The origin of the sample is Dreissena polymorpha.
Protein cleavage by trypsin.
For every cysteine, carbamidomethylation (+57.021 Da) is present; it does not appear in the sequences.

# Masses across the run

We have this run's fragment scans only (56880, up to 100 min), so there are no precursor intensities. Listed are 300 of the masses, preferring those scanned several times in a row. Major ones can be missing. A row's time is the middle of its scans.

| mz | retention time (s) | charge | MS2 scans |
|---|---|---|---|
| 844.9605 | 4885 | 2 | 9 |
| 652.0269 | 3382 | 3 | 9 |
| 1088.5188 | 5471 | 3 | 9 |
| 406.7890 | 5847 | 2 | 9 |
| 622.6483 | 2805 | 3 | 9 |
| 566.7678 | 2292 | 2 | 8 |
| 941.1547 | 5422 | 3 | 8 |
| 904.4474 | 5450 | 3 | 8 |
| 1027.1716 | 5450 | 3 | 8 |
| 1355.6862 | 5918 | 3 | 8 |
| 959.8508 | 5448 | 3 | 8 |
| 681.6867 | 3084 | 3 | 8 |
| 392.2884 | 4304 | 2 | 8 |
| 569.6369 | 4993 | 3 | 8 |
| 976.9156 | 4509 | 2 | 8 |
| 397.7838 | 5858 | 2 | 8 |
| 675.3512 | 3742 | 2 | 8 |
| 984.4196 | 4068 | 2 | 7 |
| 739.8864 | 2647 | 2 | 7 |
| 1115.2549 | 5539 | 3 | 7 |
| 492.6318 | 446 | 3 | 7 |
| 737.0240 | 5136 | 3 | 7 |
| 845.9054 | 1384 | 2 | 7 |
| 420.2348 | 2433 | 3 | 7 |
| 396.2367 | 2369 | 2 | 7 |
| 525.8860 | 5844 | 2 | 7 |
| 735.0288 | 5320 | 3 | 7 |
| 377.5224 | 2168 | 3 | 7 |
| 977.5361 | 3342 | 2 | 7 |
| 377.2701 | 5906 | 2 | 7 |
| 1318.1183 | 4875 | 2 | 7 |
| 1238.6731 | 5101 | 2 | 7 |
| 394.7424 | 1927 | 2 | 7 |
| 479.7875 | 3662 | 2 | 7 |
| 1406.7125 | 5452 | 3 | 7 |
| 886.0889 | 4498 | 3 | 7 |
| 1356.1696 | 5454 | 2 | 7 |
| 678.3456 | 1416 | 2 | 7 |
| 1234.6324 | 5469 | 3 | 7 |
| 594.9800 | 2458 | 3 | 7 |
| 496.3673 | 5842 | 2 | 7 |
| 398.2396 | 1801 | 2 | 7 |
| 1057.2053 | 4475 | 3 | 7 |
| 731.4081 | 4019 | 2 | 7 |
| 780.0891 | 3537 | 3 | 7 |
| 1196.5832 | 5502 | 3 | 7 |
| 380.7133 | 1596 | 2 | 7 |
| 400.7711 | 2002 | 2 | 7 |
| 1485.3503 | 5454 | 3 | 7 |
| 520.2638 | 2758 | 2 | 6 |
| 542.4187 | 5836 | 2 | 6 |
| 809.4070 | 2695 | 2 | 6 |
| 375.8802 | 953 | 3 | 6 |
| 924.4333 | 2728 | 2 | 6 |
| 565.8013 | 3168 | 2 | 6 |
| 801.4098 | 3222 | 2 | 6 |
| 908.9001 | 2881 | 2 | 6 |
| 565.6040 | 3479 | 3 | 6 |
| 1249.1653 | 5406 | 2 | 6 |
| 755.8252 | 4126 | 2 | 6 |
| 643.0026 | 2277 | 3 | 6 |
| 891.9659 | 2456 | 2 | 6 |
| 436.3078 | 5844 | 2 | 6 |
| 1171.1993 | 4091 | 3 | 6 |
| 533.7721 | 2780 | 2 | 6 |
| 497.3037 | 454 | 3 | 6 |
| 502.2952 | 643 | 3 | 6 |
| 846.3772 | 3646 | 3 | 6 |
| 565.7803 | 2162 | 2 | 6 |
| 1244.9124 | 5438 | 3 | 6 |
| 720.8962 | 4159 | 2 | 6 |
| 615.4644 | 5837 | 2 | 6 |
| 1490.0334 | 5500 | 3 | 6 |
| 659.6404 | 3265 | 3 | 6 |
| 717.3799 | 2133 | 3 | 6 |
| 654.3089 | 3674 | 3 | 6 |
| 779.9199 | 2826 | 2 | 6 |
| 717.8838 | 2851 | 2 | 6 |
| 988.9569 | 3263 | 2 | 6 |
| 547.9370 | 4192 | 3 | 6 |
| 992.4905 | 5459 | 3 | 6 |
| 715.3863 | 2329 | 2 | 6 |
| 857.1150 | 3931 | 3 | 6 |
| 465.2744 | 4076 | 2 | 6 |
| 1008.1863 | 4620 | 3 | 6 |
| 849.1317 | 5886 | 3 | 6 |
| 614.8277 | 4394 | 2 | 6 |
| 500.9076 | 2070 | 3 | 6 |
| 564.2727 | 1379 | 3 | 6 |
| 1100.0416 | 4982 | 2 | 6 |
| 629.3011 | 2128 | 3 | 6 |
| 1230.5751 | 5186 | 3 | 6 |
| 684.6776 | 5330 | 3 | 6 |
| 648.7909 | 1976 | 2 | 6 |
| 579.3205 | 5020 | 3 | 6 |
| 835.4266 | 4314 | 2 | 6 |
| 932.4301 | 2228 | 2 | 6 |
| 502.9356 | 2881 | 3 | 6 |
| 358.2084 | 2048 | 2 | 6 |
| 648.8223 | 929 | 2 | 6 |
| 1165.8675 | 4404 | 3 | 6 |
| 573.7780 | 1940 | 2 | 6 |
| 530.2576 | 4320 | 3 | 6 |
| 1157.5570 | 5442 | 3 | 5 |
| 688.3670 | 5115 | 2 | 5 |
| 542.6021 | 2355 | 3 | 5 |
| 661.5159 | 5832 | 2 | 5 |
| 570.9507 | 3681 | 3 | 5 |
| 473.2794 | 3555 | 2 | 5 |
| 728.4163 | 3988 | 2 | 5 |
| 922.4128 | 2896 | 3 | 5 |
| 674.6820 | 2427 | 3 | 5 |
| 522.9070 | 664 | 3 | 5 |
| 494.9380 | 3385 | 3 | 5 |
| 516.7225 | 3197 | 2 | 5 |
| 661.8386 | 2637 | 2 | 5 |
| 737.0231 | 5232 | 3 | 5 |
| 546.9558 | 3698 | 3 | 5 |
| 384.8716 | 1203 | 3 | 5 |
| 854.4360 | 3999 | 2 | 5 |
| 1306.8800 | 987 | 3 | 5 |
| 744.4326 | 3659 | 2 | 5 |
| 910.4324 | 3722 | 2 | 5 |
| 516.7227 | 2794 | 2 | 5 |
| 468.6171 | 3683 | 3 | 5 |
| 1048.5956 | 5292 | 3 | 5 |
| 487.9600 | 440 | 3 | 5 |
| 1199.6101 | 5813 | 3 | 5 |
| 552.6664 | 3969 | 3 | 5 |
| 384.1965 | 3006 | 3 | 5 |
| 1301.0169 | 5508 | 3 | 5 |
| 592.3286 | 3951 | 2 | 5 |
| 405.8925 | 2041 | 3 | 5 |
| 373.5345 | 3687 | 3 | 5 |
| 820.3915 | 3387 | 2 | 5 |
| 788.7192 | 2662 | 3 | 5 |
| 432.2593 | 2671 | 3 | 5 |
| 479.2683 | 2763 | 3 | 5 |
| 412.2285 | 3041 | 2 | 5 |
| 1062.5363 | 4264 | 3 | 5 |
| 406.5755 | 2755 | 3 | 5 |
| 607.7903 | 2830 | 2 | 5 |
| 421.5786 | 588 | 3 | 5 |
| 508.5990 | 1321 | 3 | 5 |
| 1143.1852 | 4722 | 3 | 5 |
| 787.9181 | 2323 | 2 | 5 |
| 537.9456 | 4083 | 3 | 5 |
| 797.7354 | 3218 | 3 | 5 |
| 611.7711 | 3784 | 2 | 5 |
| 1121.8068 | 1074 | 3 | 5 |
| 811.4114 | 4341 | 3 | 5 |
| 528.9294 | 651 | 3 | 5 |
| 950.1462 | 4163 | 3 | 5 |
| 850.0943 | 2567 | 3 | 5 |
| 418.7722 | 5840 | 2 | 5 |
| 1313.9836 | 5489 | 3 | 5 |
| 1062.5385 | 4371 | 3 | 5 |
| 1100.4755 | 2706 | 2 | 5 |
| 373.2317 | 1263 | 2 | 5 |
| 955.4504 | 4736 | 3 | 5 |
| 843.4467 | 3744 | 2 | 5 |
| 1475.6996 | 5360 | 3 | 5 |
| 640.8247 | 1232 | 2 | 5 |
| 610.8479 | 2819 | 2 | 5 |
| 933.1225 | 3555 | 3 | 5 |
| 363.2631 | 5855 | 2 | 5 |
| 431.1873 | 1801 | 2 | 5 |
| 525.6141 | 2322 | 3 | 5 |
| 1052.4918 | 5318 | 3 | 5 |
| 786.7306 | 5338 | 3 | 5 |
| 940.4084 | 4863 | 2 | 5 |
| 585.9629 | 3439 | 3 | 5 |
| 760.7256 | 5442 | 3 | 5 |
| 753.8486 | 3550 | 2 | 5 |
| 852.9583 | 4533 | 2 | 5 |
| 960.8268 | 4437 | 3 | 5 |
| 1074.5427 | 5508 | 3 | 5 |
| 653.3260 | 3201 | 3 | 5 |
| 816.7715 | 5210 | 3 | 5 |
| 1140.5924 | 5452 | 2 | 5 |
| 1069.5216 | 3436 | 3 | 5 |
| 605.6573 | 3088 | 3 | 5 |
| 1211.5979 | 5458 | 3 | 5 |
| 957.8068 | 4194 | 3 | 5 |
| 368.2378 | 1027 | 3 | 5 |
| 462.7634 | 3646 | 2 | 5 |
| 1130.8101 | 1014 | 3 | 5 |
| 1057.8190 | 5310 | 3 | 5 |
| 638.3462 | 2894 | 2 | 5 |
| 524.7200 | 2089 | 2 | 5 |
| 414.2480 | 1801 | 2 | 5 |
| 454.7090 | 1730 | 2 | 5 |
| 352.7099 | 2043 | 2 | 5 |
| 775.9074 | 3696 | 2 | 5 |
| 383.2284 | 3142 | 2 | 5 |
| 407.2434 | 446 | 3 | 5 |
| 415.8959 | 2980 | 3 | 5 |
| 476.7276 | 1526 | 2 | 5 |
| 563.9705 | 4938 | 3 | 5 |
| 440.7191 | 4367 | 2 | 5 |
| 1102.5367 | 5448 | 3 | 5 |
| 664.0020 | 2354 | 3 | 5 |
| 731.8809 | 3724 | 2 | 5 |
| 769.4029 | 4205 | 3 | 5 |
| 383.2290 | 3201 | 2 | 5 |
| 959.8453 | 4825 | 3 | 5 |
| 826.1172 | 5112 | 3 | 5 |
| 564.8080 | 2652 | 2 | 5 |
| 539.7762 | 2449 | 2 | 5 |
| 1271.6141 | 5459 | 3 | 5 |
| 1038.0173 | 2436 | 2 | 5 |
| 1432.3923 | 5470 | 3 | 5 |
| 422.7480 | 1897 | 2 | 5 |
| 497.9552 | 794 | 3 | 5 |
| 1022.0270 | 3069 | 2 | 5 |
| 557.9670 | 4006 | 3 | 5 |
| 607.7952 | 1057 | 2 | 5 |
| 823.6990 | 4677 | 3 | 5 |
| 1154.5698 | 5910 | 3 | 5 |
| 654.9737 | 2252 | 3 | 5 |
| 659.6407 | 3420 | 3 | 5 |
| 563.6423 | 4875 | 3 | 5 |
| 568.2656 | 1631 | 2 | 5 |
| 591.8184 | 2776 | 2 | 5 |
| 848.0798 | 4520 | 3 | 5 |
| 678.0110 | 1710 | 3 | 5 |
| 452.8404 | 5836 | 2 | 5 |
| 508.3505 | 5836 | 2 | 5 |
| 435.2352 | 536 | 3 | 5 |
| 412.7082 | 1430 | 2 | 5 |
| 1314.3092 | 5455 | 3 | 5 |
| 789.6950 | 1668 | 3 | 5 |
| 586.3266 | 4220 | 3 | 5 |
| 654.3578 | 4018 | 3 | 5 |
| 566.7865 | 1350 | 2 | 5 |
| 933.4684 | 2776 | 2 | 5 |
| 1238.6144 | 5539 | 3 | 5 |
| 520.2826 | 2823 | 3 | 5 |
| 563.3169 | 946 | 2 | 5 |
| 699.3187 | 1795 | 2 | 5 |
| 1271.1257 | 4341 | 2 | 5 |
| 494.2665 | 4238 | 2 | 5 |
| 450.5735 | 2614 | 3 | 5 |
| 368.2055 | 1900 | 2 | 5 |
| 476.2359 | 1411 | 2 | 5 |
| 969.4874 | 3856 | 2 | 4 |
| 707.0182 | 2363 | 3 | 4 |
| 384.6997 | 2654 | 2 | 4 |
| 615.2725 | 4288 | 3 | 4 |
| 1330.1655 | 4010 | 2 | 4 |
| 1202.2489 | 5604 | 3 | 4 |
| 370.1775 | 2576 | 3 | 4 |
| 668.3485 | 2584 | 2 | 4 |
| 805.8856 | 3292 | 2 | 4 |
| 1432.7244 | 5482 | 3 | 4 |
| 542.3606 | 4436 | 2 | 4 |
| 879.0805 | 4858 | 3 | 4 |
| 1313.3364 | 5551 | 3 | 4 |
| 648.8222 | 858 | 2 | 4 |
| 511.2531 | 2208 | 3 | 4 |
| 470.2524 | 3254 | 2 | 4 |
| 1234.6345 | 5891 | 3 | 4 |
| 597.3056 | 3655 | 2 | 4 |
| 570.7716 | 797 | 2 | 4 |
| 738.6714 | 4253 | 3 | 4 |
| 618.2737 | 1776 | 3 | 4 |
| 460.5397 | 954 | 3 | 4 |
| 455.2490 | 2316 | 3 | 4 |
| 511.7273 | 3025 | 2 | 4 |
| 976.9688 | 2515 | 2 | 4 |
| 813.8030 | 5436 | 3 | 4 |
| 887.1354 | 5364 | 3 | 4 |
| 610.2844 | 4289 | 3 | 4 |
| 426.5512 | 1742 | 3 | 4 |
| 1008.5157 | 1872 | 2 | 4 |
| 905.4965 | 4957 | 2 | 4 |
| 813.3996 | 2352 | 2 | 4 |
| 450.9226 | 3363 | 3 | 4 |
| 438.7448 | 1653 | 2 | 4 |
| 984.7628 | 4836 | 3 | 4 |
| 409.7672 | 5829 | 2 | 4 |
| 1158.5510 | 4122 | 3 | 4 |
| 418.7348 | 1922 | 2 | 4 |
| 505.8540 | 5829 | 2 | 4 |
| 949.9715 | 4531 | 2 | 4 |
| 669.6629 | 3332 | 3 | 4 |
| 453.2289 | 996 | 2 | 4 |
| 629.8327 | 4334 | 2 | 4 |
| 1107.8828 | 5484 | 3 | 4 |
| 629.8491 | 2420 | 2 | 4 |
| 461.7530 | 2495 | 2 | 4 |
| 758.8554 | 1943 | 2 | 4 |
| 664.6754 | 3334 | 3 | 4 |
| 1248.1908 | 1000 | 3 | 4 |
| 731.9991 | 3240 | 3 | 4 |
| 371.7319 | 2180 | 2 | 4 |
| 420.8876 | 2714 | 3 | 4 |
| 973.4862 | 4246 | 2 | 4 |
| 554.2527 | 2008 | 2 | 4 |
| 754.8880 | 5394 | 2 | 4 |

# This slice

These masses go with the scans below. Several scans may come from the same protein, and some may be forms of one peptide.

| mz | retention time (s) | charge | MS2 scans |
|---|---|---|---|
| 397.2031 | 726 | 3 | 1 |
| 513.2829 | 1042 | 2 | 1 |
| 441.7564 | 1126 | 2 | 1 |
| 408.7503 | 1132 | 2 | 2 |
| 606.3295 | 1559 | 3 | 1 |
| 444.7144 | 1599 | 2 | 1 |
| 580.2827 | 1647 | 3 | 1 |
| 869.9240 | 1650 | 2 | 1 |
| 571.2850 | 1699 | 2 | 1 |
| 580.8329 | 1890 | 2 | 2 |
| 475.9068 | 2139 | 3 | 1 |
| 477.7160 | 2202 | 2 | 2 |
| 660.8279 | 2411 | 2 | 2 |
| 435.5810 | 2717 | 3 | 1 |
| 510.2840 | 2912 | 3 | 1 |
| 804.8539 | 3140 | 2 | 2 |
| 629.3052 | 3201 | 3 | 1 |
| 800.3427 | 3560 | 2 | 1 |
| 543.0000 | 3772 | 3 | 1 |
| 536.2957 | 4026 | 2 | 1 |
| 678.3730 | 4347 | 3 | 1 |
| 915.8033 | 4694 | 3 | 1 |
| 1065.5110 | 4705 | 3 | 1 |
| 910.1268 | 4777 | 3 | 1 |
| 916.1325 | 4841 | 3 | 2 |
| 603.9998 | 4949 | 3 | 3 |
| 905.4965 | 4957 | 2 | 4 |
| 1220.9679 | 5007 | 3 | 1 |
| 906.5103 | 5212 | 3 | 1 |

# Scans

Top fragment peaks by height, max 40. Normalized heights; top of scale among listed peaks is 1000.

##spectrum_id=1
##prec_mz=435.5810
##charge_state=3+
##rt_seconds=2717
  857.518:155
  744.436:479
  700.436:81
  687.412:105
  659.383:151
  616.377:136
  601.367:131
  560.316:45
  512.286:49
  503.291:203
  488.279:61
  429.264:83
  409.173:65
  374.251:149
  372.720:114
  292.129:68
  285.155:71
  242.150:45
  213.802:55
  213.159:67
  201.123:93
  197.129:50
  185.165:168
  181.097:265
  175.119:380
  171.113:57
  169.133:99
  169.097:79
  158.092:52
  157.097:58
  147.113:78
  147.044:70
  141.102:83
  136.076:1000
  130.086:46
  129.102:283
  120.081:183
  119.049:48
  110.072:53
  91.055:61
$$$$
Fragment ions: 175.12: y1 +R, 374.25: y3 +AK, 503.29: y4 +E, 616.38: y5 +L, 687.41: y6 +A, 744.44: y7 +G, 372.72: y7 2+, 857.52: y8 +I, 429.26: y8 2+, 292.13: b2 +YQ, 158.09: y1-NH3, 129.10: internal GV-CO, 157.10: internal GV, 171.11: internal IG, 185.17: internal VI-CO, 213.16: internal VI, 242.15: internal IGA, 285.16: internal QGV, 136.08: immonium Y
Candidates:
- YQGVIGALEAKR	0.99
Protein: Large ribosomal subunit protein uL13 (DPMN_051088, A0A9D4CH97)

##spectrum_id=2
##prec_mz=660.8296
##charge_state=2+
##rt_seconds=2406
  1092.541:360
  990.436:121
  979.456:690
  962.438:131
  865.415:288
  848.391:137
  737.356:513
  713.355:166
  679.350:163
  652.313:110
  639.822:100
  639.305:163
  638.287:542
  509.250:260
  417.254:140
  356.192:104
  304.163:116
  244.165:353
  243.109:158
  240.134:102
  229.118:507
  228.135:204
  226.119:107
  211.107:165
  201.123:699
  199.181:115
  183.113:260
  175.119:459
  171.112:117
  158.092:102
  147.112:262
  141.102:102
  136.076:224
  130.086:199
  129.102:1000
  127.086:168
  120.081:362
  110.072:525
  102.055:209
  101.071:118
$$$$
Fragment ions: 175.12: y1 +R, 509.25: y4 +NGY, 638.29: y5 +E, 737.36: y6 +V, 865.42: y7 +Q, 979.46: y8 +N, 1092.54: y9 +I, 229.12: b2 +EV, 158.09: y1-NH3, 848.39: y7-NH3, 962.44: y8-NH3, 211.11: b2-H2O, 102.06: a1, 201.12: a2, 652.31: p-NH3 2+, 228.14: internal IN, 243.11: internal NQ, 356.19: internal INQ, 101.07: immonium Q, 136.08: immonium Y
Candidates:
- EVINQVENGYR	0.99
Protein: Serine-threonine/tyrosine-protein kinase catalytic domain-containing protein (DPMN_083915, A0A9D3YDH1)

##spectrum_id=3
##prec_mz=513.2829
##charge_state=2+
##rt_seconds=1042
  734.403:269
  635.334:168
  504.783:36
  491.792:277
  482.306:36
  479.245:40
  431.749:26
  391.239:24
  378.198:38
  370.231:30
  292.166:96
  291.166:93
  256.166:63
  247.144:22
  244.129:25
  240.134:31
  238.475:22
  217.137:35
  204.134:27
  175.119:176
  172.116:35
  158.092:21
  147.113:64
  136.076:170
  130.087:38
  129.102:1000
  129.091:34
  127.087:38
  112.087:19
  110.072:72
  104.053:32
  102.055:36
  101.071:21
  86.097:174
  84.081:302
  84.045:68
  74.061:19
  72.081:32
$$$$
Fragment ions: 147.11: y1 +K, 204.13: y2 +G, 291.17: y3 +S, 378.20: y4 +S, 479.25: y5 +T, 635.33: y7 +GV, 734.40: y8 +V, 431.75: y9 2+ +K, 292.17: b2 +YK, 129.10: y1-H2O, 130.09: y1-NH3, 256.17: internal VGV, 72.08: immonium V, 74.06: immonium T, 84.08: immonium K-NH3, 136.08: immonium Y
Candidates:
- YKVGVTSSGK	0.99
Protein: FAD-binding PCMH-type domain-containing protein (DPMN_056899, A0A9D4HU16)

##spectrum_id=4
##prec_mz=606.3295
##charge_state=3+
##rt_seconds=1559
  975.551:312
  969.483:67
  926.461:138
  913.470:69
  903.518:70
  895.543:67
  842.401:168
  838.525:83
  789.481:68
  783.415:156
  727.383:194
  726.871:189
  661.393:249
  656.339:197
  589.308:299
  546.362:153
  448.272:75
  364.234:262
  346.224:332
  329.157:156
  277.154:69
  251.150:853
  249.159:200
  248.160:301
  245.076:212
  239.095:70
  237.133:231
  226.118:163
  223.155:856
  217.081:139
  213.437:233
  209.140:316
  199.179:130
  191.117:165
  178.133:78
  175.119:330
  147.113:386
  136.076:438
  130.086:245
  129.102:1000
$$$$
Fragment ions: 147.11: y1 +K, 248.16: y2 +T, 546.36: y5 +GKL, 661.39: y6 +D, 789.48: y7 +K, 903.52: y8 +N, 726.87: y13 2+, 783.42: y14 2+ +I, 251.15: b2 +HL, 364.23: b3 +I, 656.34: b5 +YE, 727.38: b6 +A, 842.40: b7 +D, 129.10: y1-H2O, 130.09: y1-NH3, 346.22: b3-H2O, 223.16: a2, 249.16: internal IY-CO, 277.15: internal IY, 136.08: immonium Y
Candidates:
- HLIYEADANKDGKLTK at M+1	0.99
Protein: Reticulocalbin-3 (DPMN_033886, A0A9D4M4L9)

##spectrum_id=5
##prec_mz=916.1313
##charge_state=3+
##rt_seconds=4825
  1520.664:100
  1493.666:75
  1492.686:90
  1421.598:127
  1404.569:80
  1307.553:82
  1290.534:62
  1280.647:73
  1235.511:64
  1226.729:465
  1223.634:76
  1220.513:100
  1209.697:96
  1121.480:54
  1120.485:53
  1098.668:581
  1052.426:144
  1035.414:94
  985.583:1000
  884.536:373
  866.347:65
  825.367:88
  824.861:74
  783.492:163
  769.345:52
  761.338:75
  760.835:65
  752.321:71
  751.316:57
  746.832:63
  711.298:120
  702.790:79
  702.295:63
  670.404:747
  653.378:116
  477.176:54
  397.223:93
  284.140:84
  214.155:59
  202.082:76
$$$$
Fragment ions: 670.40: y5, 783.49: y6 +I, 884.54: y7 +T, 985.58: y8 +T, 1098.67: y9 +I, 1226.73: y10 +Q, 1280.65: y22 2+, 1052.43: b8, 1220.51: b10 +PA, 1307.55: b11 +S, 1421.60: b12 +N, 711.30: b12 2+, 1520.66: b13 +V, 760.84: b13 2+, 824.86: b14 2+ +Q, 653.38: y5-NH3, 1209.70: y10-NH3, 1035.41: b8-NH3, 1290.53: b11-NH3, 1404.57: b12-NH3, 702.30: b12-H2O 2+, 702.79: b12-NH3 2+, 752.32: b13-NH3 2+, 202.08: internal SN, 284.14: internal PW, 397.22: internal IPW, 761.34: b13 2+ isotope, 825.37: b14 2+ isotope
Candidates:
- WN(deam)GYCVRDPASNVQITTIPWIVR	0.90
Protein: Uncharacterized protein (DPMN_037637, A0A9D4RQ01)

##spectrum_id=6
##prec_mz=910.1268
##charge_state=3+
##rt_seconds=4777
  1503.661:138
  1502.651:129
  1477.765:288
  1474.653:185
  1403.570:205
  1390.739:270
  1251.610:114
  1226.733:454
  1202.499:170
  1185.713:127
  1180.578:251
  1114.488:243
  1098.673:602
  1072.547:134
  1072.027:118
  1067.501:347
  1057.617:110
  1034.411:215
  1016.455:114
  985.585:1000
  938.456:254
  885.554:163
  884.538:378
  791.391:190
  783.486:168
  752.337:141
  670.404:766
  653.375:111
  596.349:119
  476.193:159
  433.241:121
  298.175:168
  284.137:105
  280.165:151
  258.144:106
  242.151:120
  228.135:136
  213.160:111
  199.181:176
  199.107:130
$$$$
Fragment ions: 670.40: y5, 783.49: y6 +I, 884.54: y7 +T, 985.59: y8 +T, 1098.67: y9 +I, 1226.73: y10 +Q, 1034.41: b8, 1202.50: b10 +PA, 1403.57: b12 +SN, 1502.65: b13 +V, 653.38: y5-NH3, 1474.65: a13, 213.16: internal IV, 228.14: internal VQ, 242.15: internal QI, 284.14: internal PW, 1503.66: b13 isotope
Candidates:
- WN(-nh3)GYCVRDPASNVQITTIPWIVR	0.30
Protein: Uncharacterized protein (DPMN_037637, A0A9D4RQ01), if the peptide is right

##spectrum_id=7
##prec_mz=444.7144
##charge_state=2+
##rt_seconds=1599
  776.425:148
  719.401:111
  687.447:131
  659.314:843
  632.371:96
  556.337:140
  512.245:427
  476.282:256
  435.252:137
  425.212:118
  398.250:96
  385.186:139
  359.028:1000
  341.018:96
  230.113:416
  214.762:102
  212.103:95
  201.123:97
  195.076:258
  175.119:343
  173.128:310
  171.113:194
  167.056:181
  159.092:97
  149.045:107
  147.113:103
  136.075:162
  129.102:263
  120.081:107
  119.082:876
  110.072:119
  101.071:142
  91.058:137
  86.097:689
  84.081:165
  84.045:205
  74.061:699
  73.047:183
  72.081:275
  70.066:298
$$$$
Fragment ions: 175.12: y1 +R, 425.21: y3 +SY, 512.25: y4 +S, 659.31: y5 +F, 230.11: b2 +TQ, 385.19: y6-H2O 2+, 212.10: b2-H2O, 74.06: a1, 84.05: immonium Q-NH3, 101.07: immonium Q, 120.08: immonium F, 136.08: immonium Y
Candidates:
- TQFSSYR	0.98
Protein: Reticulocalbin-3 (DPMN_033886, A0A9D4M4L9)

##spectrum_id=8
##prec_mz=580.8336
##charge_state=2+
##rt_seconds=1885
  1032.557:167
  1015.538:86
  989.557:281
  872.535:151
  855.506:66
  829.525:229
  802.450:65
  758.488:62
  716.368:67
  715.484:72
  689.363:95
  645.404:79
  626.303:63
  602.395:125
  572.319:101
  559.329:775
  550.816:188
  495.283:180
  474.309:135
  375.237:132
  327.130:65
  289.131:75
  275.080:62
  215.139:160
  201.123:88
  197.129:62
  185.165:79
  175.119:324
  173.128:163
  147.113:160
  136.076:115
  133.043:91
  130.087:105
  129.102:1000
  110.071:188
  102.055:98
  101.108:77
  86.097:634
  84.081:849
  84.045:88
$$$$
Fragment ions: 175.12: y1 +R, 375.24: y3 +SI, 474.31: y4 +V, 645.40: y5 +K(carb), 758.49: y6 +L, 872.54: y7 +N, 1032.56: y8 +C, 289.13: b2 +KC, 855.51: y7-NH3, 1015.54: y8-NH3, 101.11: a1, 572.32: p-NH3 2+, 84.08: immonium K-NH3, 86.10: immonium L/I, 133.04: immonium C(cam)
Candidates:
- KCNLK(carb)VSIR	0.85
Protein: Uncharacterized protein (DPMN_037637, A0A9D4RQ01)

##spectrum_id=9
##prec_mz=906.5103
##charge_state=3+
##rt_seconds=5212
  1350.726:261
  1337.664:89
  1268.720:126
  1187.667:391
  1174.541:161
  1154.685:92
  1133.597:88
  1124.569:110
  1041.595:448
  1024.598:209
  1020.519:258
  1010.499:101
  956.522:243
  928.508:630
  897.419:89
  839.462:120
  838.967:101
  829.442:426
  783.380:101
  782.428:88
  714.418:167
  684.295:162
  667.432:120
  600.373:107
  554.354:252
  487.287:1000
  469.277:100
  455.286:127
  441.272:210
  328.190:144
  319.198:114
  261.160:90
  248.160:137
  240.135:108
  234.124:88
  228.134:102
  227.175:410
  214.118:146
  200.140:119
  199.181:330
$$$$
Fragment ions: 248.16: y2 +TK, 319.20: y3 +A, 487.29: y5 +PA, 600.37: y6 +L, 714.42: y7 +N, 829.44: y8 +D, 928.51: y9 +V, 1041.60: y10 +L, 1154.69: y11 +L, 1268.72: y12 +N, 227.18: b2 +IL, 441.27: b4 +VD, 554.35: b5 +L, 667.43: b6 +I, 455.29: b8 2+ +KN, 1024.60: b9 +D, 1187.67: b10 +Y, 1350.73: b11 +Y, 782.43: b13 2+ +VN, 838.97: b14 2+ +L, 469.28: y5-H2O, 199.18: a2, 200.14: internal NL-CO, 214.12: internal VN, 228.13: internal NL, 240.14: internal PAA, 328.19: internal LVD, 839.46: b14 2+ isotope
Candidates:
- ILVDLIKNDYYVNLLVDNLPAATK	0.99
Protein: Transmembrane 9 superfamily member (DPMN_057215, A0A9D4CU10)

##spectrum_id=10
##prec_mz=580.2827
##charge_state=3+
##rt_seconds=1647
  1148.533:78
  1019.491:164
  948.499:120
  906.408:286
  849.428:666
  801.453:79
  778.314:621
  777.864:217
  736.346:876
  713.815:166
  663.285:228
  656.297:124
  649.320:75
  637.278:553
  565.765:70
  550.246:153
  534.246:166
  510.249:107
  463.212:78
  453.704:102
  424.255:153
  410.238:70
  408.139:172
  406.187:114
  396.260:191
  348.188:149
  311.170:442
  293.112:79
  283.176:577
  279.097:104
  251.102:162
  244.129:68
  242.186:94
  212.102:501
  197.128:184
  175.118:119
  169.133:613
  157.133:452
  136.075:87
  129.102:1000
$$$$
Fragment ions: 175.12: y1 +R, 406.19: y3 +CA, 534.25: y4 +Q, 663.29: y5 +E, 778.31: y6 +D, 906.41: y7 +K, 453.70: y7 2+, 1019.49: y8 +L, 510.25: y8 2+, 1148.53: y9 +E, 656.30: y10 2+ +Y, 713.82: y11 2+ +D, 777.86: y12 2+ +K, 565.77: y9-H2O 2+, 410.24: b4-H2O, 157.13: a2, 408.14: internal DYE, 136.08: immonium Y
Candidates:
- AIKDYELKDEQCAR	0.90
Protein: Transmembrane 9 superfamily member (DPMN_057215, A0A9D4CU10)
Probably mixed in: GGPVIVSSDNSK (2+), giving 212.10: b3, 311.17: b4, 348.19: y3, 424.26: b5, 463.21: y4, 550.25: y5, 637.28: y6, 736.35: y7, 849.43: y8, 948.50: y9

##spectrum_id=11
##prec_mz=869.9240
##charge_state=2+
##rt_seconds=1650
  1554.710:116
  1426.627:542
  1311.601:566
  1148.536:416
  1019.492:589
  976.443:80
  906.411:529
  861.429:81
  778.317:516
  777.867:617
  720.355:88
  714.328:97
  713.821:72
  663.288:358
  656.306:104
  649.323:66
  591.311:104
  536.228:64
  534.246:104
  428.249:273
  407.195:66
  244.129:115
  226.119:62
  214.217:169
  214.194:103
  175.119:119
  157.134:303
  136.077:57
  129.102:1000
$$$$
The same neutral mass as scan 10, in a different charge state and at about the same time. Shared peaks include scan 10's y5, y6, y7, y8, y9, y10 2+, y11 2+ and y12 2+.
Fragment ions: 175.12: y1 +R, 534.25: y4 +QCA, 663.29: y5 +E, 778.32: y6 +D, 906.41: y7 +K, 1019.49: y8 +L, 1148.54: y9 +E, 1311.60: y10 +Y, 656.31: y10 2+, 1426.63: y11 +D, 713.82: y11 2+, 1554.71: y12 +K, 777.87: y12 2+, 428.25: b4, 591.31: b5 +Y, 720.36: b6 +E, 157.13: a2, 244.13: internal KD, 407.20: internal KDY, 136.08: immonium Y, 714.33: y11 2+ isotope
Candidates:
- AIKDYELKDEQCAR	0.99
Protein: Transmembrane 9 superfamily member (DPMN_057215, A0A9D4CU10)

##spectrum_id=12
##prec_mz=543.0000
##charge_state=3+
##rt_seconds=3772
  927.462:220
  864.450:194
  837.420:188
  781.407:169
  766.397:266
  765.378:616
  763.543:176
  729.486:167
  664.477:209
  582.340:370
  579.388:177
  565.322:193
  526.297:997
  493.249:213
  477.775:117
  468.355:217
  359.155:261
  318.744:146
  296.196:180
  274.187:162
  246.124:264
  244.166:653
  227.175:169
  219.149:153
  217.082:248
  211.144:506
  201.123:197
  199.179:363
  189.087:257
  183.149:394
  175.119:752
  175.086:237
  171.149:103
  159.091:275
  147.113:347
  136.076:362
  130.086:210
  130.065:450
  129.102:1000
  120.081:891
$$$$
Fragment ions: 147.11: y1 +K, 244.17: y2 +P, 765.38: y6, 864.45: y7 +V, 227.18: b2 +IL, 468.36: b4 +KL, 664.48: b6 +PV, 763.54: b7 +V, 129.10: y1-H2O, 130.09: y1-NH3, 199.18: a2, 296.20: internal PVV, 359.16: internal TEQ, 136.08: immonium Y
Candidates:
- ILKLPVVVTEQYPK	0.99
Protein: Isochorismatase-like domain-containing protein (DPMN_000926, A0A9D4MGT2)

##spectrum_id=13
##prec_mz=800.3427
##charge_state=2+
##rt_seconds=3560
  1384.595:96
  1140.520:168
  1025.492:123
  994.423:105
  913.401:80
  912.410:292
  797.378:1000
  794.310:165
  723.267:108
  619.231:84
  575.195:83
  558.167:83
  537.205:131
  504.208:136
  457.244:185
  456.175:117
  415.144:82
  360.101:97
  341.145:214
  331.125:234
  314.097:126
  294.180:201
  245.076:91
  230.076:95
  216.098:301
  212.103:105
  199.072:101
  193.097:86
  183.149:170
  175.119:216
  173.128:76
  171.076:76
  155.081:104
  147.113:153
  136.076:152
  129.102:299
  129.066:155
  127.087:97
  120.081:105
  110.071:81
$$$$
Fragment ions: 147.11: y1 +K, 294.18: y2 +F, 457.24: y3 +Y, 797.38: y6 +PNE, 912.41: y7 +D, 1025.49: y8 +I, 1140.52: y9 +D, 1384.60: y11 +DE, 216.10: b2 +TN, 331.13: b3 +D, 575.20: b5 +ED, 129.10: y1-H2O, 199.07: b2-NH3, 314.10: b3-NH3, 558.17: b5-NH3, 212.10: internal PN, 230.08: internal ND, 245.08: internal DE, 341.15: internal PNE, 360.10: internal DED, 456.18: internal DPNE, 504.21: internal PNEY, 120.08: immonium F, 136.08: immonium Y
Candidates:
- TNDEDIDPNEYFK	0.99
Protein: Lysine--tRNA ligase (DPMN_170395, A0A9D4IE83)

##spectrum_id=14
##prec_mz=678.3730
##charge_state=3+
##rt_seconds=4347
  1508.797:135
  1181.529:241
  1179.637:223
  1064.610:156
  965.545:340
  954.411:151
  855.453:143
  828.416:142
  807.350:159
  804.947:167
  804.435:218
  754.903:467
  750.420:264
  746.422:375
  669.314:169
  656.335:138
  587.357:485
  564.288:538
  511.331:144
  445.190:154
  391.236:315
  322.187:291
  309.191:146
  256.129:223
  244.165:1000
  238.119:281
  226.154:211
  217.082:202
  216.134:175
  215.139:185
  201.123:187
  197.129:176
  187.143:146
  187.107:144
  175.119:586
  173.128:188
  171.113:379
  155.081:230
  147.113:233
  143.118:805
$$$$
Fragment ions: 147.11: y1 +K, 244.17: y2 +P, 391.24: y3 +F, 587.36: y5 +PV, 750.42: y6 +Y, 965.55: y8 +SK, 1064.61: y9 +V, 1179.64: y10 +D, 1508.80: y13 +SEL, 754.90: y13 2+, 804.44: y14 2+ +V, 171.11: b2 +GL, 226.15: y2-H2O, 143.12: a2, 155.08: internal GP, 173.13: internal TV-CO, 187.11: internal VS, 197.13: internal PV, 201.12: internal TV, 216.13: internal SK, 217.08: internal SE, 238.12: internal GPT-H2O, 256.13: internal GPT, 445.19: internal SELD
Candidates:
- GLGPTVSELDVSKYPVFPK	0.99
Protein: Isochorismatase-like domain-containing protein (DPMN_000926, A0A9D4MGT2)

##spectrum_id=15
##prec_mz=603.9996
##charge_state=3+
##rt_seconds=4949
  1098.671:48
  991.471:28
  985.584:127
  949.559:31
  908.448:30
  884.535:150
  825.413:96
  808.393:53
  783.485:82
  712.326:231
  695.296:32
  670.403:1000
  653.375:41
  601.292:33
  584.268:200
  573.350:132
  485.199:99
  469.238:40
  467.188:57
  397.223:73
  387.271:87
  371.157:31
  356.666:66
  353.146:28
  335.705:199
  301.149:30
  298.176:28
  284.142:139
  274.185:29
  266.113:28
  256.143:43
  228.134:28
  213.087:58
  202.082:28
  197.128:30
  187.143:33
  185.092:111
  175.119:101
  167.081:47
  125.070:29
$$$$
Relative to scan 5, the neutral mass is about 936.40 Da lighter. Shared peaks include that scan's y5, y6, y7, y8 and y9. Shifted by that mass: that scan's b11 to 371.16 (b4 here), b12 to 485.20 (b5 here), b13 to 584.27 (b6 here).
Fragment ions: 175.12: y1 +R, 274.19: y2 +V, 387.27: y3 +I, 573.35: y4 +W, 670.40: y5 +P, 335.71: y5 2+, 783.49: y6 +I, 884.54: y7 +T, 985.58: y8 +T, 1098.67: y9 +I, 213.09: b2 +DP, 371.16: b4 +AS, 485.20: b5 +N, 584.27: b6 +V, 712.33: b7 +Q, 825.41: b8 +I, 653.38: y5-NH3, 266.11: b3-H2O, 353.15: b4-H2O, 467.19: b5-H2O, 695.30: b7-NH3, 908.45: b9-H2O, 185.09: a2, 202.08: internal SN, 228.13: internal VQ, 256.14: internal PW-CO, 284.14: internal PW, 301.15: internal SNV, 397.22: internal IPW, 469.24: internal PASNV
Candidates:
- DPASNVQITTIPWIVR	0.99
Protein: Uncharacterized protein (DPMN_037637, A0A9D4RQ01)

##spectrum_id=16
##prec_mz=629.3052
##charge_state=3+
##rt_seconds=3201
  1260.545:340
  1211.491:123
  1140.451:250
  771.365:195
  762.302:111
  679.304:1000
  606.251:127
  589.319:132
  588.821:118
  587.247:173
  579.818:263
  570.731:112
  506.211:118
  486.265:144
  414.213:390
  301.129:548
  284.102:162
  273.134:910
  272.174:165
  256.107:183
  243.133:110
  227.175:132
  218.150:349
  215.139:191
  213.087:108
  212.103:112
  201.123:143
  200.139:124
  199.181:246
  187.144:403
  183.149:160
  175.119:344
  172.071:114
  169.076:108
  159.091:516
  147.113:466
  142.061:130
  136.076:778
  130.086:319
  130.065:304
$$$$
Fragment ions: 147.11: y1 +K, 218.15: y2 +A, 771.37: y7, 1260.55: y11, 679.30: y12 2+ +P, 301.13: b2 +NW, 414.21: b3 +I, 130.09: y1-NH3, 200.14: y2-H2O, 201.12: y2-NH3, 284.10: b2-NH3, 273.13: a2, 199.18: internal II-CO, 212.10: internal PN, 227.18: internal II, 587.25: internal PPNYD, 136.08: immonium Y, 159.09: immonium W
Candidates:
- NWIIPPNYDHSEAEAK at M+2	0.90
Protein: Reticulocalbin-3 (DPMN_033886, A0A9D4M4L9)

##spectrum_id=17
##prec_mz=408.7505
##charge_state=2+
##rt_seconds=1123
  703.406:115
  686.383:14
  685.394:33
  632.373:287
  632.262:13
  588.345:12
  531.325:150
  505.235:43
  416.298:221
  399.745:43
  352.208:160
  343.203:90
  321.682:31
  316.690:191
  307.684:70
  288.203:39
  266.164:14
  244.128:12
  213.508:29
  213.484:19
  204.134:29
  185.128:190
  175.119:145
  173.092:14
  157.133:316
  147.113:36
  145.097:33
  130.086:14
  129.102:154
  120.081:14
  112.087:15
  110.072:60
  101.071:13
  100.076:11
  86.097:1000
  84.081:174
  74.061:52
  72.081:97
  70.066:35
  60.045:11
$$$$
Fragment ions: 175.12: y1 +R, 288.20: y2 +L, 416.30: y3 +K, 531.33: y4 +D, 266.16: y4 2+, 632.37: y5 +T, 316.69: y5 2+, 703.41: y6 +A, 352.21: y6 2+, 185.13: b2 +LA, 307.68: y5-H2O 2+, 685.39: y6-H2O, 686.38: y6-NH3, 343.20: y6-H2O 2+, 157.13: a2, 399.75: p-H2O 2+, 145.10: internal AT-CO, 173.09: internal AT, 244.13: internal DK, 74.06: immonium T, 84.08: immonium K-NH3, 86.10: immonium L/I, 112.09: immonium R-NH3
Candidates:
- LATDKLR	0.95
Protein: Large ribosomal subunit protein uL13 (DPMN_051088, A0A9D4CH97)

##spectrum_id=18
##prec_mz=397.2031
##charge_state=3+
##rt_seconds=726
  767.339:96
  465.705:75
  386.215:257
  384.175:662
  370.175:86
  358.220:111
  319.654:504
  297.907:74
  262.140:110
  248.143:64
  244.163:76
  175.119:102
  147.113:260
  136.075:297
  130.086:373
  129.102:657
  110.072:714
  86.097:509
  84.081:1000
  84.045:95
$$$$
Fragment ions: 147.11: y1 +K, 386.22: b4, 262.14: b5 2+ +H, 319.65: b6 2+ +D, 767.34: b7 +E, 384.18: b7 2+, 465.71: b8 2+ +Y, 129.10: y1-H2O, 130.09: y1-NH3, 358.22: a4, 84.05: immonium E-H2O, 84.08: immonium K-NH3, 86.10: immonium L/I, 110.07: immonium H, 136.08: immonium Y
Candidates:
- RTGAHDEYIK	0.99
Protein: Uncharacterized protein (DPMN_008498, A0A9D4N0I6)

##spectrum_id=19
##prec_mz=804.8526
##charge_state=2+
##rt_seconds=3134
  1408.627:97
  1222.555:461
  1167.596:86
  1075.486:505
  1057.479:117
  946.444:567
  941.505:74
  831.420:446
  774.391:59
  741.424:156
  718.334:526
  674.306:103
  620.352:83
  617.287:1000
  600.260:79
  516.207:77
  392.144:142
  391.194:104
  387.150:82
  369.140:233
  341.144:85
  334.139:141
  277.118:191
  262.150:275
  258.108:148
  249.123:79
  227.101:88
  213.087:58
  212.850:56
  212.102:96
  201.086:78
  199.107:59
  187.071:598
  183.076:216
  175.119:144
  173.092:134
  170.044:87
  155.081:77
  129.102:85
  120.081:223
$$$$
Fragment ions: 175.12: y1 +R, 262.15: y2 +S, 391.19: y3 +E, 617.29: y5 +PE, 718.33: y6 +T, 831.42: y7 +L, 946.44: y8 +D, 1075.49: y9 +E, 1222.56: y10 +F, 1408.63: y12 +GE, 201.09: b2 +EA, 258.11: b3 +G, 387.15: b4 +E, 600.26: y5-NH3, 1057.48: y9-H2O, 183.08: b2-H2O, 369.14: b4-H2O, 516.21: b5-H2O, 173.09: a2, 187.07: internal GE, 199.11: internal TP, 227.10: internal PE, 249.12: internal EF-CO, 277.12: internal EF, 334.14: internal GEF, 392.14: internal FED, 120.08: immonium F
Candidates:
- EAGEFEDLTPEESR	0.99
Protein: Reticulocalbin-3 (DPMN_033886, A0A9D4M4L9)
Probably mixed in: AQVIHAPGEEPDPEAEPQELVR (3+), giving 620.35: b6, 741.42: y6, 941.51: y8, 1167.60: y10

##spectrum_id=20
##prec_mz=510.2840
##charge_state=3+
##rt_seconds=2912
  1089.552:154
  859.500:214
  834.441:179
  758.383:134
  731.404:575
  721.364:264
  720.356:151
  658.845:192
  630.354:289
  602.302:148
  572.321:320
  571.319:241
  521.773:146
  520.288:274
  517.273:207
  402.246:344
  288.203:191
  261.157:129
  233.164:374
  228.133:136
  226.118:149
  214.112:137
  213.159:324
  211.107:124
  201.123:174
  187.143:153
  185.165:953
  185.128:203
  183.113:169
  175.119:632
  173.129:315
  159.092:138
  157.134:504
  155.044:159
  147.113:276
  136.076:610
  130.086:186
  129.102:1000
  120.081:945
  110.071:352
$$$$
Fragment ions: 175.12: y1 +R, 288.20: y2 +L, 402.25: y3 +N, 517.27: y4 +D, 630.35: y5 +I, 731.40: y6 +T, 859.50: y7 +K, 1089.55: y9 +DD, 602.30: y10 2+ +N, 658.85: y11 2+ +L, 213.16: b2 +LV, 185.17: a2
Candidates:
- LVLNDDKTIDNLR	0.99
Protein: FAD-binding PCMH-type domain-containing protein (DPMN_056899, A0A9D4HU16)

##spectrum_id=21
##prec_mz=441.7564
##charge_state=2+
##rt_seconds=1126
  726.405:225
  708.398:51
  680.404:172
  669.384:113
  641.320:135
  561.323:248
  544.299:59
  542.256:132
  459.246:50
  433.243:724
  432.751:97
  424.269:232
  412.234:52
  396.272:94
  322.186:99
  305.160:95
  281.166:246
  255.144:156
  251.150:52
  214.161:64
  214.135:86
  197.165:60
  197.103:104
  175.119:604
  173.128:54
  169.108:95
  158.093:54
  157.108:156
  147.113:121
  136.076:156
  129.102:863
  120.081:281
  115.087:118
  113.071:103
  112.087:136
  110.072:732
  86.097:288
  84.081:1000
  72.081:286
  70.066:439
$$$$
Fragment ions: 175.12: y1 +R, 322.19: y2 +F, 459.25: y3 +H, 669.38: y5 +PL, 726.41: y6 +G, 424.27: b4, 561.32: b5 +H, 281.17: b5 2+, 708.40: b6 +F, 157.11: y1-H2O, 158.09: y1-NH3, 305.16: y2-NH3, 197.10: b2-NH3, 544.30: b5-NH3, 396.27: a4, 680.40: a6, 432.75: p-H2O 2+, 433.24: p-NH3 2+, 251.15: internal LH, 70.07: immonium P, 86.10: immonium L/I, 110.07: immonium H, 112.09: immonium R-NH3, 120.08: immonium F
Candidates:
- RGPLHFR	0.99
Protein: Large ribosomal subunit protein uL13 (DPMN_051088, A0A9D4CH97)

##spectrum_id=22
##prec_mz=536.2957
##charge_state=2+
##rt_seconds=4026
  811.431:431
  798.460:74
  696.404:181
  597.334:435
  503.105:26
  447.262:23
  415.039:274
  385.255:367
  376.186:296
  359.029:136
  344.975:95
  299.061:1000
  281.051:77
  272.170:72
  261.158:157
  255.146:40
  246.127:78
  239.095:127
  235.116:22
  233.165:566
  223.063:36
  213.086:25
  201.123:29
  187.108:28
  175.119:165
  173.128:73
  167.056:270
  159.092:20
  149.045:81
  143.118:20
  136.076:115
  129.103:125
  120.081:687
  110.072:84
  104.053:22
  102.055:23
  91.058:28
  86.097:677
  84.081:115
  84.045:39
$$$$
Fragment ions: 175.12: y1 +R, 272.17: y2 +P, 385.26: y3 +L, 597.33: y5 +PD, 696.40: y6 +V, 811.43: y7 +D, 261.16: b2 +FI, 376.19: b3 +D, 255.15: y2-NH3, 233.17: a2, 213.09: internal PD, 86.10: immonium L/I, 120.08: immonium F
Candidates:
- FIDVPDLPR	0.99
Protein: Phospholipid/glycerol acyltransferase domain-containing protein (DPMN_086575, A0A9D4KS45)

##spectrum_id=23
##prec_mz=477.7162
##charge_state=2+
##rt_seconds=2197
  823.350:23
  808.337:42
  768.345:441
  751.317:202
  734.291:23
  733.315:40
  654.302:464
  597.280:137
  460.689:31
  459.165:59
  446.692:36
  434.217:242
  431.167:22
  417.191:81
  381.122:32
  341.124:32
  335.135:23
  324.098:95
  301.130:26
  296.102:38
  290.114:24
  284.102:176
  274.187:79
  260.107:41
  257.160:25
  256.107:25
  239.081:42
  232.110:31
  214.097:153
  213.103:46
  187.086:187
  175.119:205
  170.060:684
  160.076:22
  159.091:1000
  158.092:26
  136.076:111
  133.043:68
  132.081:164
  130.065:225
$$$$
Fragment ions: 175.12: y1 +R, 274.19: y2 +V, 434.22: y3 +C, 597.28: y4 +Y, 654.30: y5 +G, 768.35: y6 +N, 301.13: b2 +WN, 158.09: y1-NH3, 257.16: y2-NH3, 417.19: y3-NH3, 751.32: y6-NH3, 284.10: b2-NH3, 341.12: b3-NH3, 232.11: internal CV-CO, 260.11: internal CV, 324.10: internal YC, 335.14: internal NGY, 381.12: internal GYC, 133.04: immonium C(cam), 136.08: immonium Y, 159.09: immonium W
Candidates:
- WNGYCVR	0.99
Protein: Uncharacterized protein (DPMN_037637, A0A9D4RQ01)

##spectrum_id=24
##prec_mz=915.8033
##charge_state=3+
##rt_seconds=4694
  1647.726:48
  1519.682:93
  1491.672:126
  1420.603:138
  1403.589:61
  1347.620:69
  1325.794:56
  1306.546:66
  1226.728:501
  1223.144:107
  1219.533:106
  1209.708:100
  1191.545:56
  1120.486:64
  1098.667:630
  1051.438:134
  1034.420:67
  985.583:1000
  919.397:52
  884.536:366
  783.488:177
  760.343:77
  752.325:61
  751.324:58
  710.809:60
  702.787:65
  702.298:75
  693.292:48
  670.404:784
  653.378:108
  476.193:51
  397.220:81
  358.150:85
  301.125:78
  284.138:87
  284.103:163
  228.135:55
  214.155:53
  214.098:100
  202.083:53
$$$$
Against scan 5, the neutral mass is about 0.98 Da lighter. Shared peaks include scan 5's y5, y6, y7, y8, y9 and y10. Shifted by that mass, divided by the ion's charge: scan 5's b8 to 1051.44, b10 to 1219.53, b11 to 1306.55, b12 to 1420.60, b12 2+ to 710.81.
Fragment ions: 670.40: y5, 783.49: y6 +I, 884.54: y7 +T, 985.58: y8 +T, 1098.67: y9 +I, 1226.73: y10 +Q, 1325.79: y11 +V, 1223.14: y21 2+, 301.13: b2 +WN, 358.15: b3 +G, 1051.44: b8, 1219.53: b10 +PA, 1306.55: b11 +S, 1420.60: b12 +N, 710.81: b12 2+, 1519.68: b13 +V, 760.34: b13 2+, 1647.73: b14 +Q, 653.38: y5-NH3, 1209.71: y10-NH3, 284.10: b2-NH3, 919.40: b7-NH3, 1034.42: b8-NH3, 1403.59: b12-NH3, 702.30: b12-NH3 2+, 1191.55: a10, 1491.67: a13, 202.08: internal SN, 228.14: internal VQ, 284.14: internal PW, 397.22: internal IPW
Candidates:
- WNGYCVRDPASNVQITTIPWIVR	0.99
Protein: Uncharacterized protein (DPMN_037637, A0A9D4RQ01)

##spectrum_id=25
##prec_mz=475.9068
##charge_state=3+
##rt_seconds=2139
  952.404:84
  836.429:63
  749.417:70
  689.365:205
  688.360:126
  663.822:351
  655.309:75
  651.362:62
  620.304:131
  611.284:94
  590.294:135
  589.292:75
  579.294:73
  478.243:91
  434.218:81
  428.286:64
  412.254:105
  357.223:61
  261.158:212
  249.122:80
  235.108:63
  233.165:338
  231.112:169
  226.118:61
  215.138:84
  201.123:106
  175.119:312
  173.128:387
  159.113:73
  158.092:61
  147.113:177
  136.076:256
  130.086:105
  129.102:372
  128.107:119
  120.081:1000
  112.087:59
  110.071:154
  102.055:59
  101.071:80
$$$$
Fragment ions: 175.12: y1 +R, 434.22: y3 +CV, 620.30: y9 2+, 663.82: y10 2+ +S, 158.09: y1-NH3, 655.31: y10-NH3 2+, 159.11: a2, 357.22: internal SIR, 112.09: immonium R-NH3, 136.08: immonium Y
Candidates:
- VSIRW(ox)NGYCVR	0.35
Protein: Uncharacterized protein (DPMN_037637, A0A9D4RQ01), if the peptide is right

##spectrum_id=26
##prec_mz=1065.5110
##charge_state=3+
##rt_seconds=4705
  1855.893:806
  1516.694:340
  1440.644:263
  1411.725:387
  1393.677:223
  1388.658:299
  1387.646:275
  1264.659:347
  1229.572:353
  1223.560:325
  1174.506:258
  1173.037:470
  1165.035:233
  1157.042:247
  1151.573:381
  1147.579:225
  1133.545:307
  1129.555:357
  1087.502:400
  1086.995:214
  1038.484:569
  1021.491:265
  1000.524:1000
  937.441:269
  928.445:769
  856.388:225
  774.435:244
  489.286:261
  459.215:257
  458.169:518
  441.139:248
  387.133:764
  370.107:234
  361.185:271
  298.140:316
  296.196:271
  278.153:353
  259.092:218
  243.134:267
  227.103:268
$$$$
Fragment ions: 361.19: y3 +GER, 489.29: y4 +K, 774.44: y6 +WV, 1000.52: y8 +PE, 1129.56: y9 +E, 1387.65: y11 +EE, 1516.69: y12 +E, 1855.89: y15 +PNK, 928.45: y15 2+, 1021.49: y16 2+ +W, 1087.00: y17 2+ +M, 1173.04: y19 2+ +GD, 1229.57: y20 2+ +I, 296.20: b3-H2O, 227.10: internal EP, 243.13: internal LE, 259.09: internal EE, 1087.50: y17 2+ isotope, 1388.66: y11 isotope
Candidates:
- ISLEEYIGDMWPNKEEEEPEWVKGER at M+2	0.90
Protein: Reticulocalbin-3 (DPMN_033886, A0A9D4M4L9)

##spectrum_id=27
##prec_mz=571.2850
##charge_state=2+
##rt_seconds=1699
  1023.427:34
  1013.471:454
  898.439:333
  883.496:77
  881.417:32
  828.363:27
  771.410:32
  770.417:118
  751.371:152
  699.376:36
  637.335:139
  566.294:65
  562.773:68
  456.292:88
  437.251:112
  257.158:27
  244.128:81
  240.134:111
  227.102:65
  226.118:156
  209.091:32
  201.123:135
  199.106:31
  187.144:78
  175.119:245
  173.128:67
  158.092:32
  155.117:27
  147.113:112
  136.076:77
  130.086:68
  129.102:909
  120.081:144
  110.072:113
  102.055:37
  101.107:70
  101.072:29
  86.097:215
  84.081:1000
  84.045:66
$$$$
Fragment ions: 175.12: y1 +R, 437.25: y3 +YV, 566.29: y4 +E, 637.34: y5 +A, 751.37: y6 +N, 898.44: y7 +F, 1013.47: y8 +D, 244.13: b2 +KD, 158.09: y1-NH3, 257.16: y2-NH3, 881.42: y7-NH3, 226.12: b2-H2O, 227.10: b2-NH3, 101.11: a1, 562.77: p-NH3 2+, 84.05: immonium E-H2O, 84.08: immonium K-NH3, 102.06: immonium E, 120.08: immonium F, 136.08: immonium Y
Candidates:
- KDFNAEYVR	0.99
Protein: Uncharacterized protein (DPMN_037637, A0A9D4RQ01)

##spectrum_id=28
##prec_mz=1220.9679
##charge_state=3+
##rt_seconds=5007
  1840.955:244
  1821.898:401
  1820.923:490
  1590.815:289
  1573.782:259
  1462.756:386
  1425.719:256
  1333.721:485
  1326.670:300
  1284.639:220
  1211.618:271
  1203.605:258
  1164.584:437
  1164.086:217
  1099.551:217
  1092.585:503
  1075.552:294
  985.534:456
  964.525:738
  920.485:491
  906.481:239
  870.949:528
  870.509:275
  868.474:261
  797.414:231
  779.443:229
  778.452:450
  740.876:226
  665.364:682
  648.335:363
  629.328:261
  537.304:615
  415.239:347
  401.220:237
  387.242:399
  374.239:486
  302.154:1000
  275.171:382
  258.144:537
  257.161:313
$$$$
Fragment ions: 275.17: y2 +QK, 374.24: y3 +V, 537.30: y4 +Y, 665.36: y5 +Q, 778.45: y6 +I, 964.53: y7 +W, 1092.59: y8 +Q, 1333.72: y10 +LQ, 1462.76: y11 +E, 1590.82: y12 +Q, 1820.92: y14 +TE, 1573.78: y25 2+, 302.15: b3 +LGM, 415.24: b4 +I, 629.33: b6 +VD, 870.51: b8 +KI, 985.53: b9 +D, 740.88: b13 2+, 797.41: b14 2+ +L, 870.95: b15 2+ +F, 920.49: b16 2+ +V, 1099.55: b19 2+ +TEQ, 1164.09: b20 2+ +E, 1284.64: b22 2+ +LQ, 257.16: y2-H2O, 258.14: y2-NH3, 648.34: y5-NH3, 1075.55: y8-NH3, 1203.61: y9-NH3, 1211.62: b11-NH3, 387.24: a4, 401.22: internal GMIV, 1164.58: b20 2+ isotope
Candidates:
- LGMIVDKIDKDHDLFVTEQELQQWIQYVQK at M+1	0.99
Protein: Reticulocalbin-3 (DPMN_033886, A0A9D4M4L9)

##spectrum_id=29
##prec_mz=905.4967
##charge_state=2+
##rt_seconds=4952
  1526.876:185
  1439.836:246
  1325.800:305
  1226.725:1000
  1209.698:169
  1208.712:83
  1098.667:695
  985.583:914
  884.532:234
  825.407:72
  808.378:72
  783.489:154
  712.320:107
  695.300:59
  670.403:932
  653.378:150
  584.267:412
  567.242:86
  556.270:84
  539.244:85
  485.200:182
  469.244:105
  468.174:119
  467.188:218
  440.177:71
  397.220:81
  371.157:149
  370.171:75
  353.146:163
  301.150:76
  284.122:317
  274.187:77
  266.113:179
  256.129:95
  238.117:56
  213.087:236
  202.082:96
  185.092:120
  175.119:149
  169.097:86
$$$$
The same neutral mass as scan 15, at another charge and at about the same time. Recurring here: scan 15's b8, y1, y2, y5, y6, y7, y8 and y9.
Fragment ions: 175.12: y1 +R, 274.19: y2 +V, 670.40: y5 +PWI, 783.49: y6 +I, 884.53: y7 +T, 985.58: y8 +T, 1098.67: y9 +I, 1226.73: y10 +Q, 1325.80: y11 +V, 1439.84: y12 +N, 1526.88: y13 +S, 213.09: b2 +DP, 284.12: b3 +A, 371.16: b4 +S, 485.20: b5 +N, 584.27: b6 +V, 712.32: b7 +Q, 825.41: b8 +I, 653.38: y5-NH3, 1208.71: y10-H2O, 1209.70: y10-NH3, 266.11: b3-H2O, 353.15: b4-H2O, 467.19: b5-H2O, 468.17: b5-NH3, 567.24: b6-NH3, 695.30: b7-NH3, 808.38: b8-NH3, 185.09: a2, 256.13: a3, 556.27: a6, 169.10: internal PA, 202.08: internal SN, 301.15: internal SNV, 370.17: internal PASN, 397.22: internal IPW
Candidates:
- DPASNVQITTIPWIVR	0.99
Protein: Uncharacterized protein (DPMN_037637, A0A9D4RQ01)

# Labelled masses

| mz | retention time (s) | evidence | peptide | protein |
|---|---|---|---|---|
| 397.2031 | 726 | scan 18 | RTGAHDEYIK | Uncharacterized protein (A0A9D4N0I6) |
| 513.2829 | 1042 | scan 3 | YKVGVTSSGK | FAD-binding PCMH-type domain-containing protein (A0A9D4HU16) |
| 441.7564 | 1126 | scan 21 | RGPLHFR | Large ribosomal subunit protein uL13 (A0A9D4CH97) |
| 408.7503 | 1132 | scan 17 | LATDKLR | Large ribosomal subunit protein uL13 (A0A9D4CH97) |
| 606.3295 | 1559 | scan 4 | HLIYEADANKDGKLTK at M+1 | Reticulocalbin-3 (A0A9D4M4L9) |
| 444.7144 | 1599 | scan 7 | TQFSSYR | Reticulocalbin-3 (A0A9D4M4L9) |
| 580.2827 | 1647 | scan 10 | AIKDYELKDEQCAR | Transmembrane 9 superfamily member (A0A9D4CU10) |
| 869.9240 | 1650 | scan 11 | AIKDYELKDEQCAR | Transmembrane 9 superfamily member (A0A9D4CU10) |
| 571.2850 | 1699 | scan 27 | KDFNAEYVR | Uncharacterized protein (A0A9D4RQ01) |
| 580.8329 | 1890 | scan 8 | KCNLK(carb)VSIR | Uncharacterized protein (A0A9D4RQ01) |
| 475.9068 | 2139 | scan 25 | VSIRW(ox)NGYCVR (only a guess) | Uncharacterized protein (A0A9D4RQ01), if the peptide is right |
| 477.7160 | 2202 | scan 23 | WNGYCVR | Uncharacterized protein (A0A9D4RQ01) |
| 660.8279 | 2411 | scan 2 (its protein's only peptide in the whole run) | EVINQVENGYR | Serine-threonine/tyrosine-protein kinase catalytic domain-containing protein (A0A9D3YDH1) (rests on one peptide) |
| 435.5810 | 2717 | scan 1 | YQGVIGALEAKR | Large ribosomal subunit protein uL13 (A0A9D4CH97) |
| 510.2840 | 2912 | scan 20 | LVLNDDKTIDNLR | FAD-binding PCMH-type domain-containing protein (A0A9D4HU16) |
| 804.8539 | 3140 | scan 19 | EAGEFEDLTPEESR | Reticulocalbin-3 (A0A9D4M4L9) |
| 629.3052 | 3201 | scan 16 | NWIIPPNYDHSEAEAK at M+2 | Reticulocalbin-3 (A0A9D4M4L9) |
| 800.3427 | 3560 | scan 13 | TNDEDIDPNEYFK | Lysine--tRNA ligase (A0A9D4IE83) |
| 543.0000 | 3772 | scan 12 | ILKLPVVVTEQYPK | Isochorismatase-like domain-containing protein (A0A9D4MGT2) |
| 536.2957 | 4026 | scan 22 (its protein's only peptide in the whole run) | FIDVPDLPR | Phospholipid/glycerol acyltransferase domain-containing protein (A0A9D4KS45) (rests on one peptide) |
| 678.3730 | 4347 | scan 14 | GLGPTVSELDVSKYPVFPK | Isochorismatase-like domain-containing protein (A0A9D4MGT2) |
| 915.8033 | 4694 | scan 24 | WNGYCVRDPASNVQITTIPWIVR | Uncharacterized protein (A0A9D4RQ01) |
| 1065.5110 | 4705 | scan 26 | ISLEEYIGDMWPNKEEEEPEWVKGER at M+2 | Reticulocalbin-3 (A0A9D4M4L9) |
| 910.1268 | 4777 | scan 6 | WN(-nh3)GYCVRDPASNVQITTIPWIVR (only a guess) | Uncharacterized protein (A0A9D4RQ01), if the peptide is right |
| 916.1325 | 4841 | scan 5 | WN(deam)GYCVRDPASNVQITTIPWIVR | Uncharacterized protein (A0A9D4RQ01) |
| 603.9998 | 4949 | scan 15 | DPASNVQITTIPWIVR | Uncharacterized protein (A0A9D4RQ01) |
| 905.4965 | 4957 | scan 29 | DPASNVQITTIPWIVR | Uncharacterized protein (A0A9D4RQ01) |
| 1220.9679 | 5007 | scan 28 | LGMIVDKIDKDHDLFVTEQELQQWIQYVQK at M+1 | Reticulocalbin-3 (A0A9D4M4L9) |
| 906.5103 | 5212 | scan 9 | ILVDLIKNDYYVNLLVDNLPAATK | Transmembrane 9 superfamily member (A0A9D4CU10) |

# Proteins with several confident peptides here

- Scans 1, 17 and 21: 3 peptides of Large ribosomal subunit protein uL13 (DPMN_051088, A0A9D4CH97). These scans cover residues 69-75, 150-161 and 173-179 of its 203 residues.
- Scans 3 and 20: 2 peptides of FAD-binding PCMH-type domain-containing protein (DPMN_056899, A0A9D4HU16). These scans cover residues 263-275 and 639-648 of its 1110 residues.
- Scans 4, 7, 16, 19, 26 and 28: 6 peptides of Reticulocalbin-3 (DPMN_033886, A0A9D4M4L9). These scans cover residues 60-73, 76-105, 207-239 and 254-285 of its 313 residues.
- Scans 5, 8, 15, 23, 24, 27 and 29: 5 peptides of Uncharacterized protein (DPMN_037637, A0A9D4RQ01). These scans cover residues 23-31 and 58-89 of its 129 residues. Scans 6 and 25 may belong here too.
- Scans 9, 10 and 11: 2 peptides of Transmembrane 9 superfamily member (DPMN_057215, A0A9D4CU10). These scans cover residues 116-139 and 199-212 of its 280 residues.
- Scans 12 and 14: 2 peptides of Isochorismatase-like domain-containing protein (DPMN_000926, A0A9D4MGT2). These scans cover residues 48-80 of its 203 residues.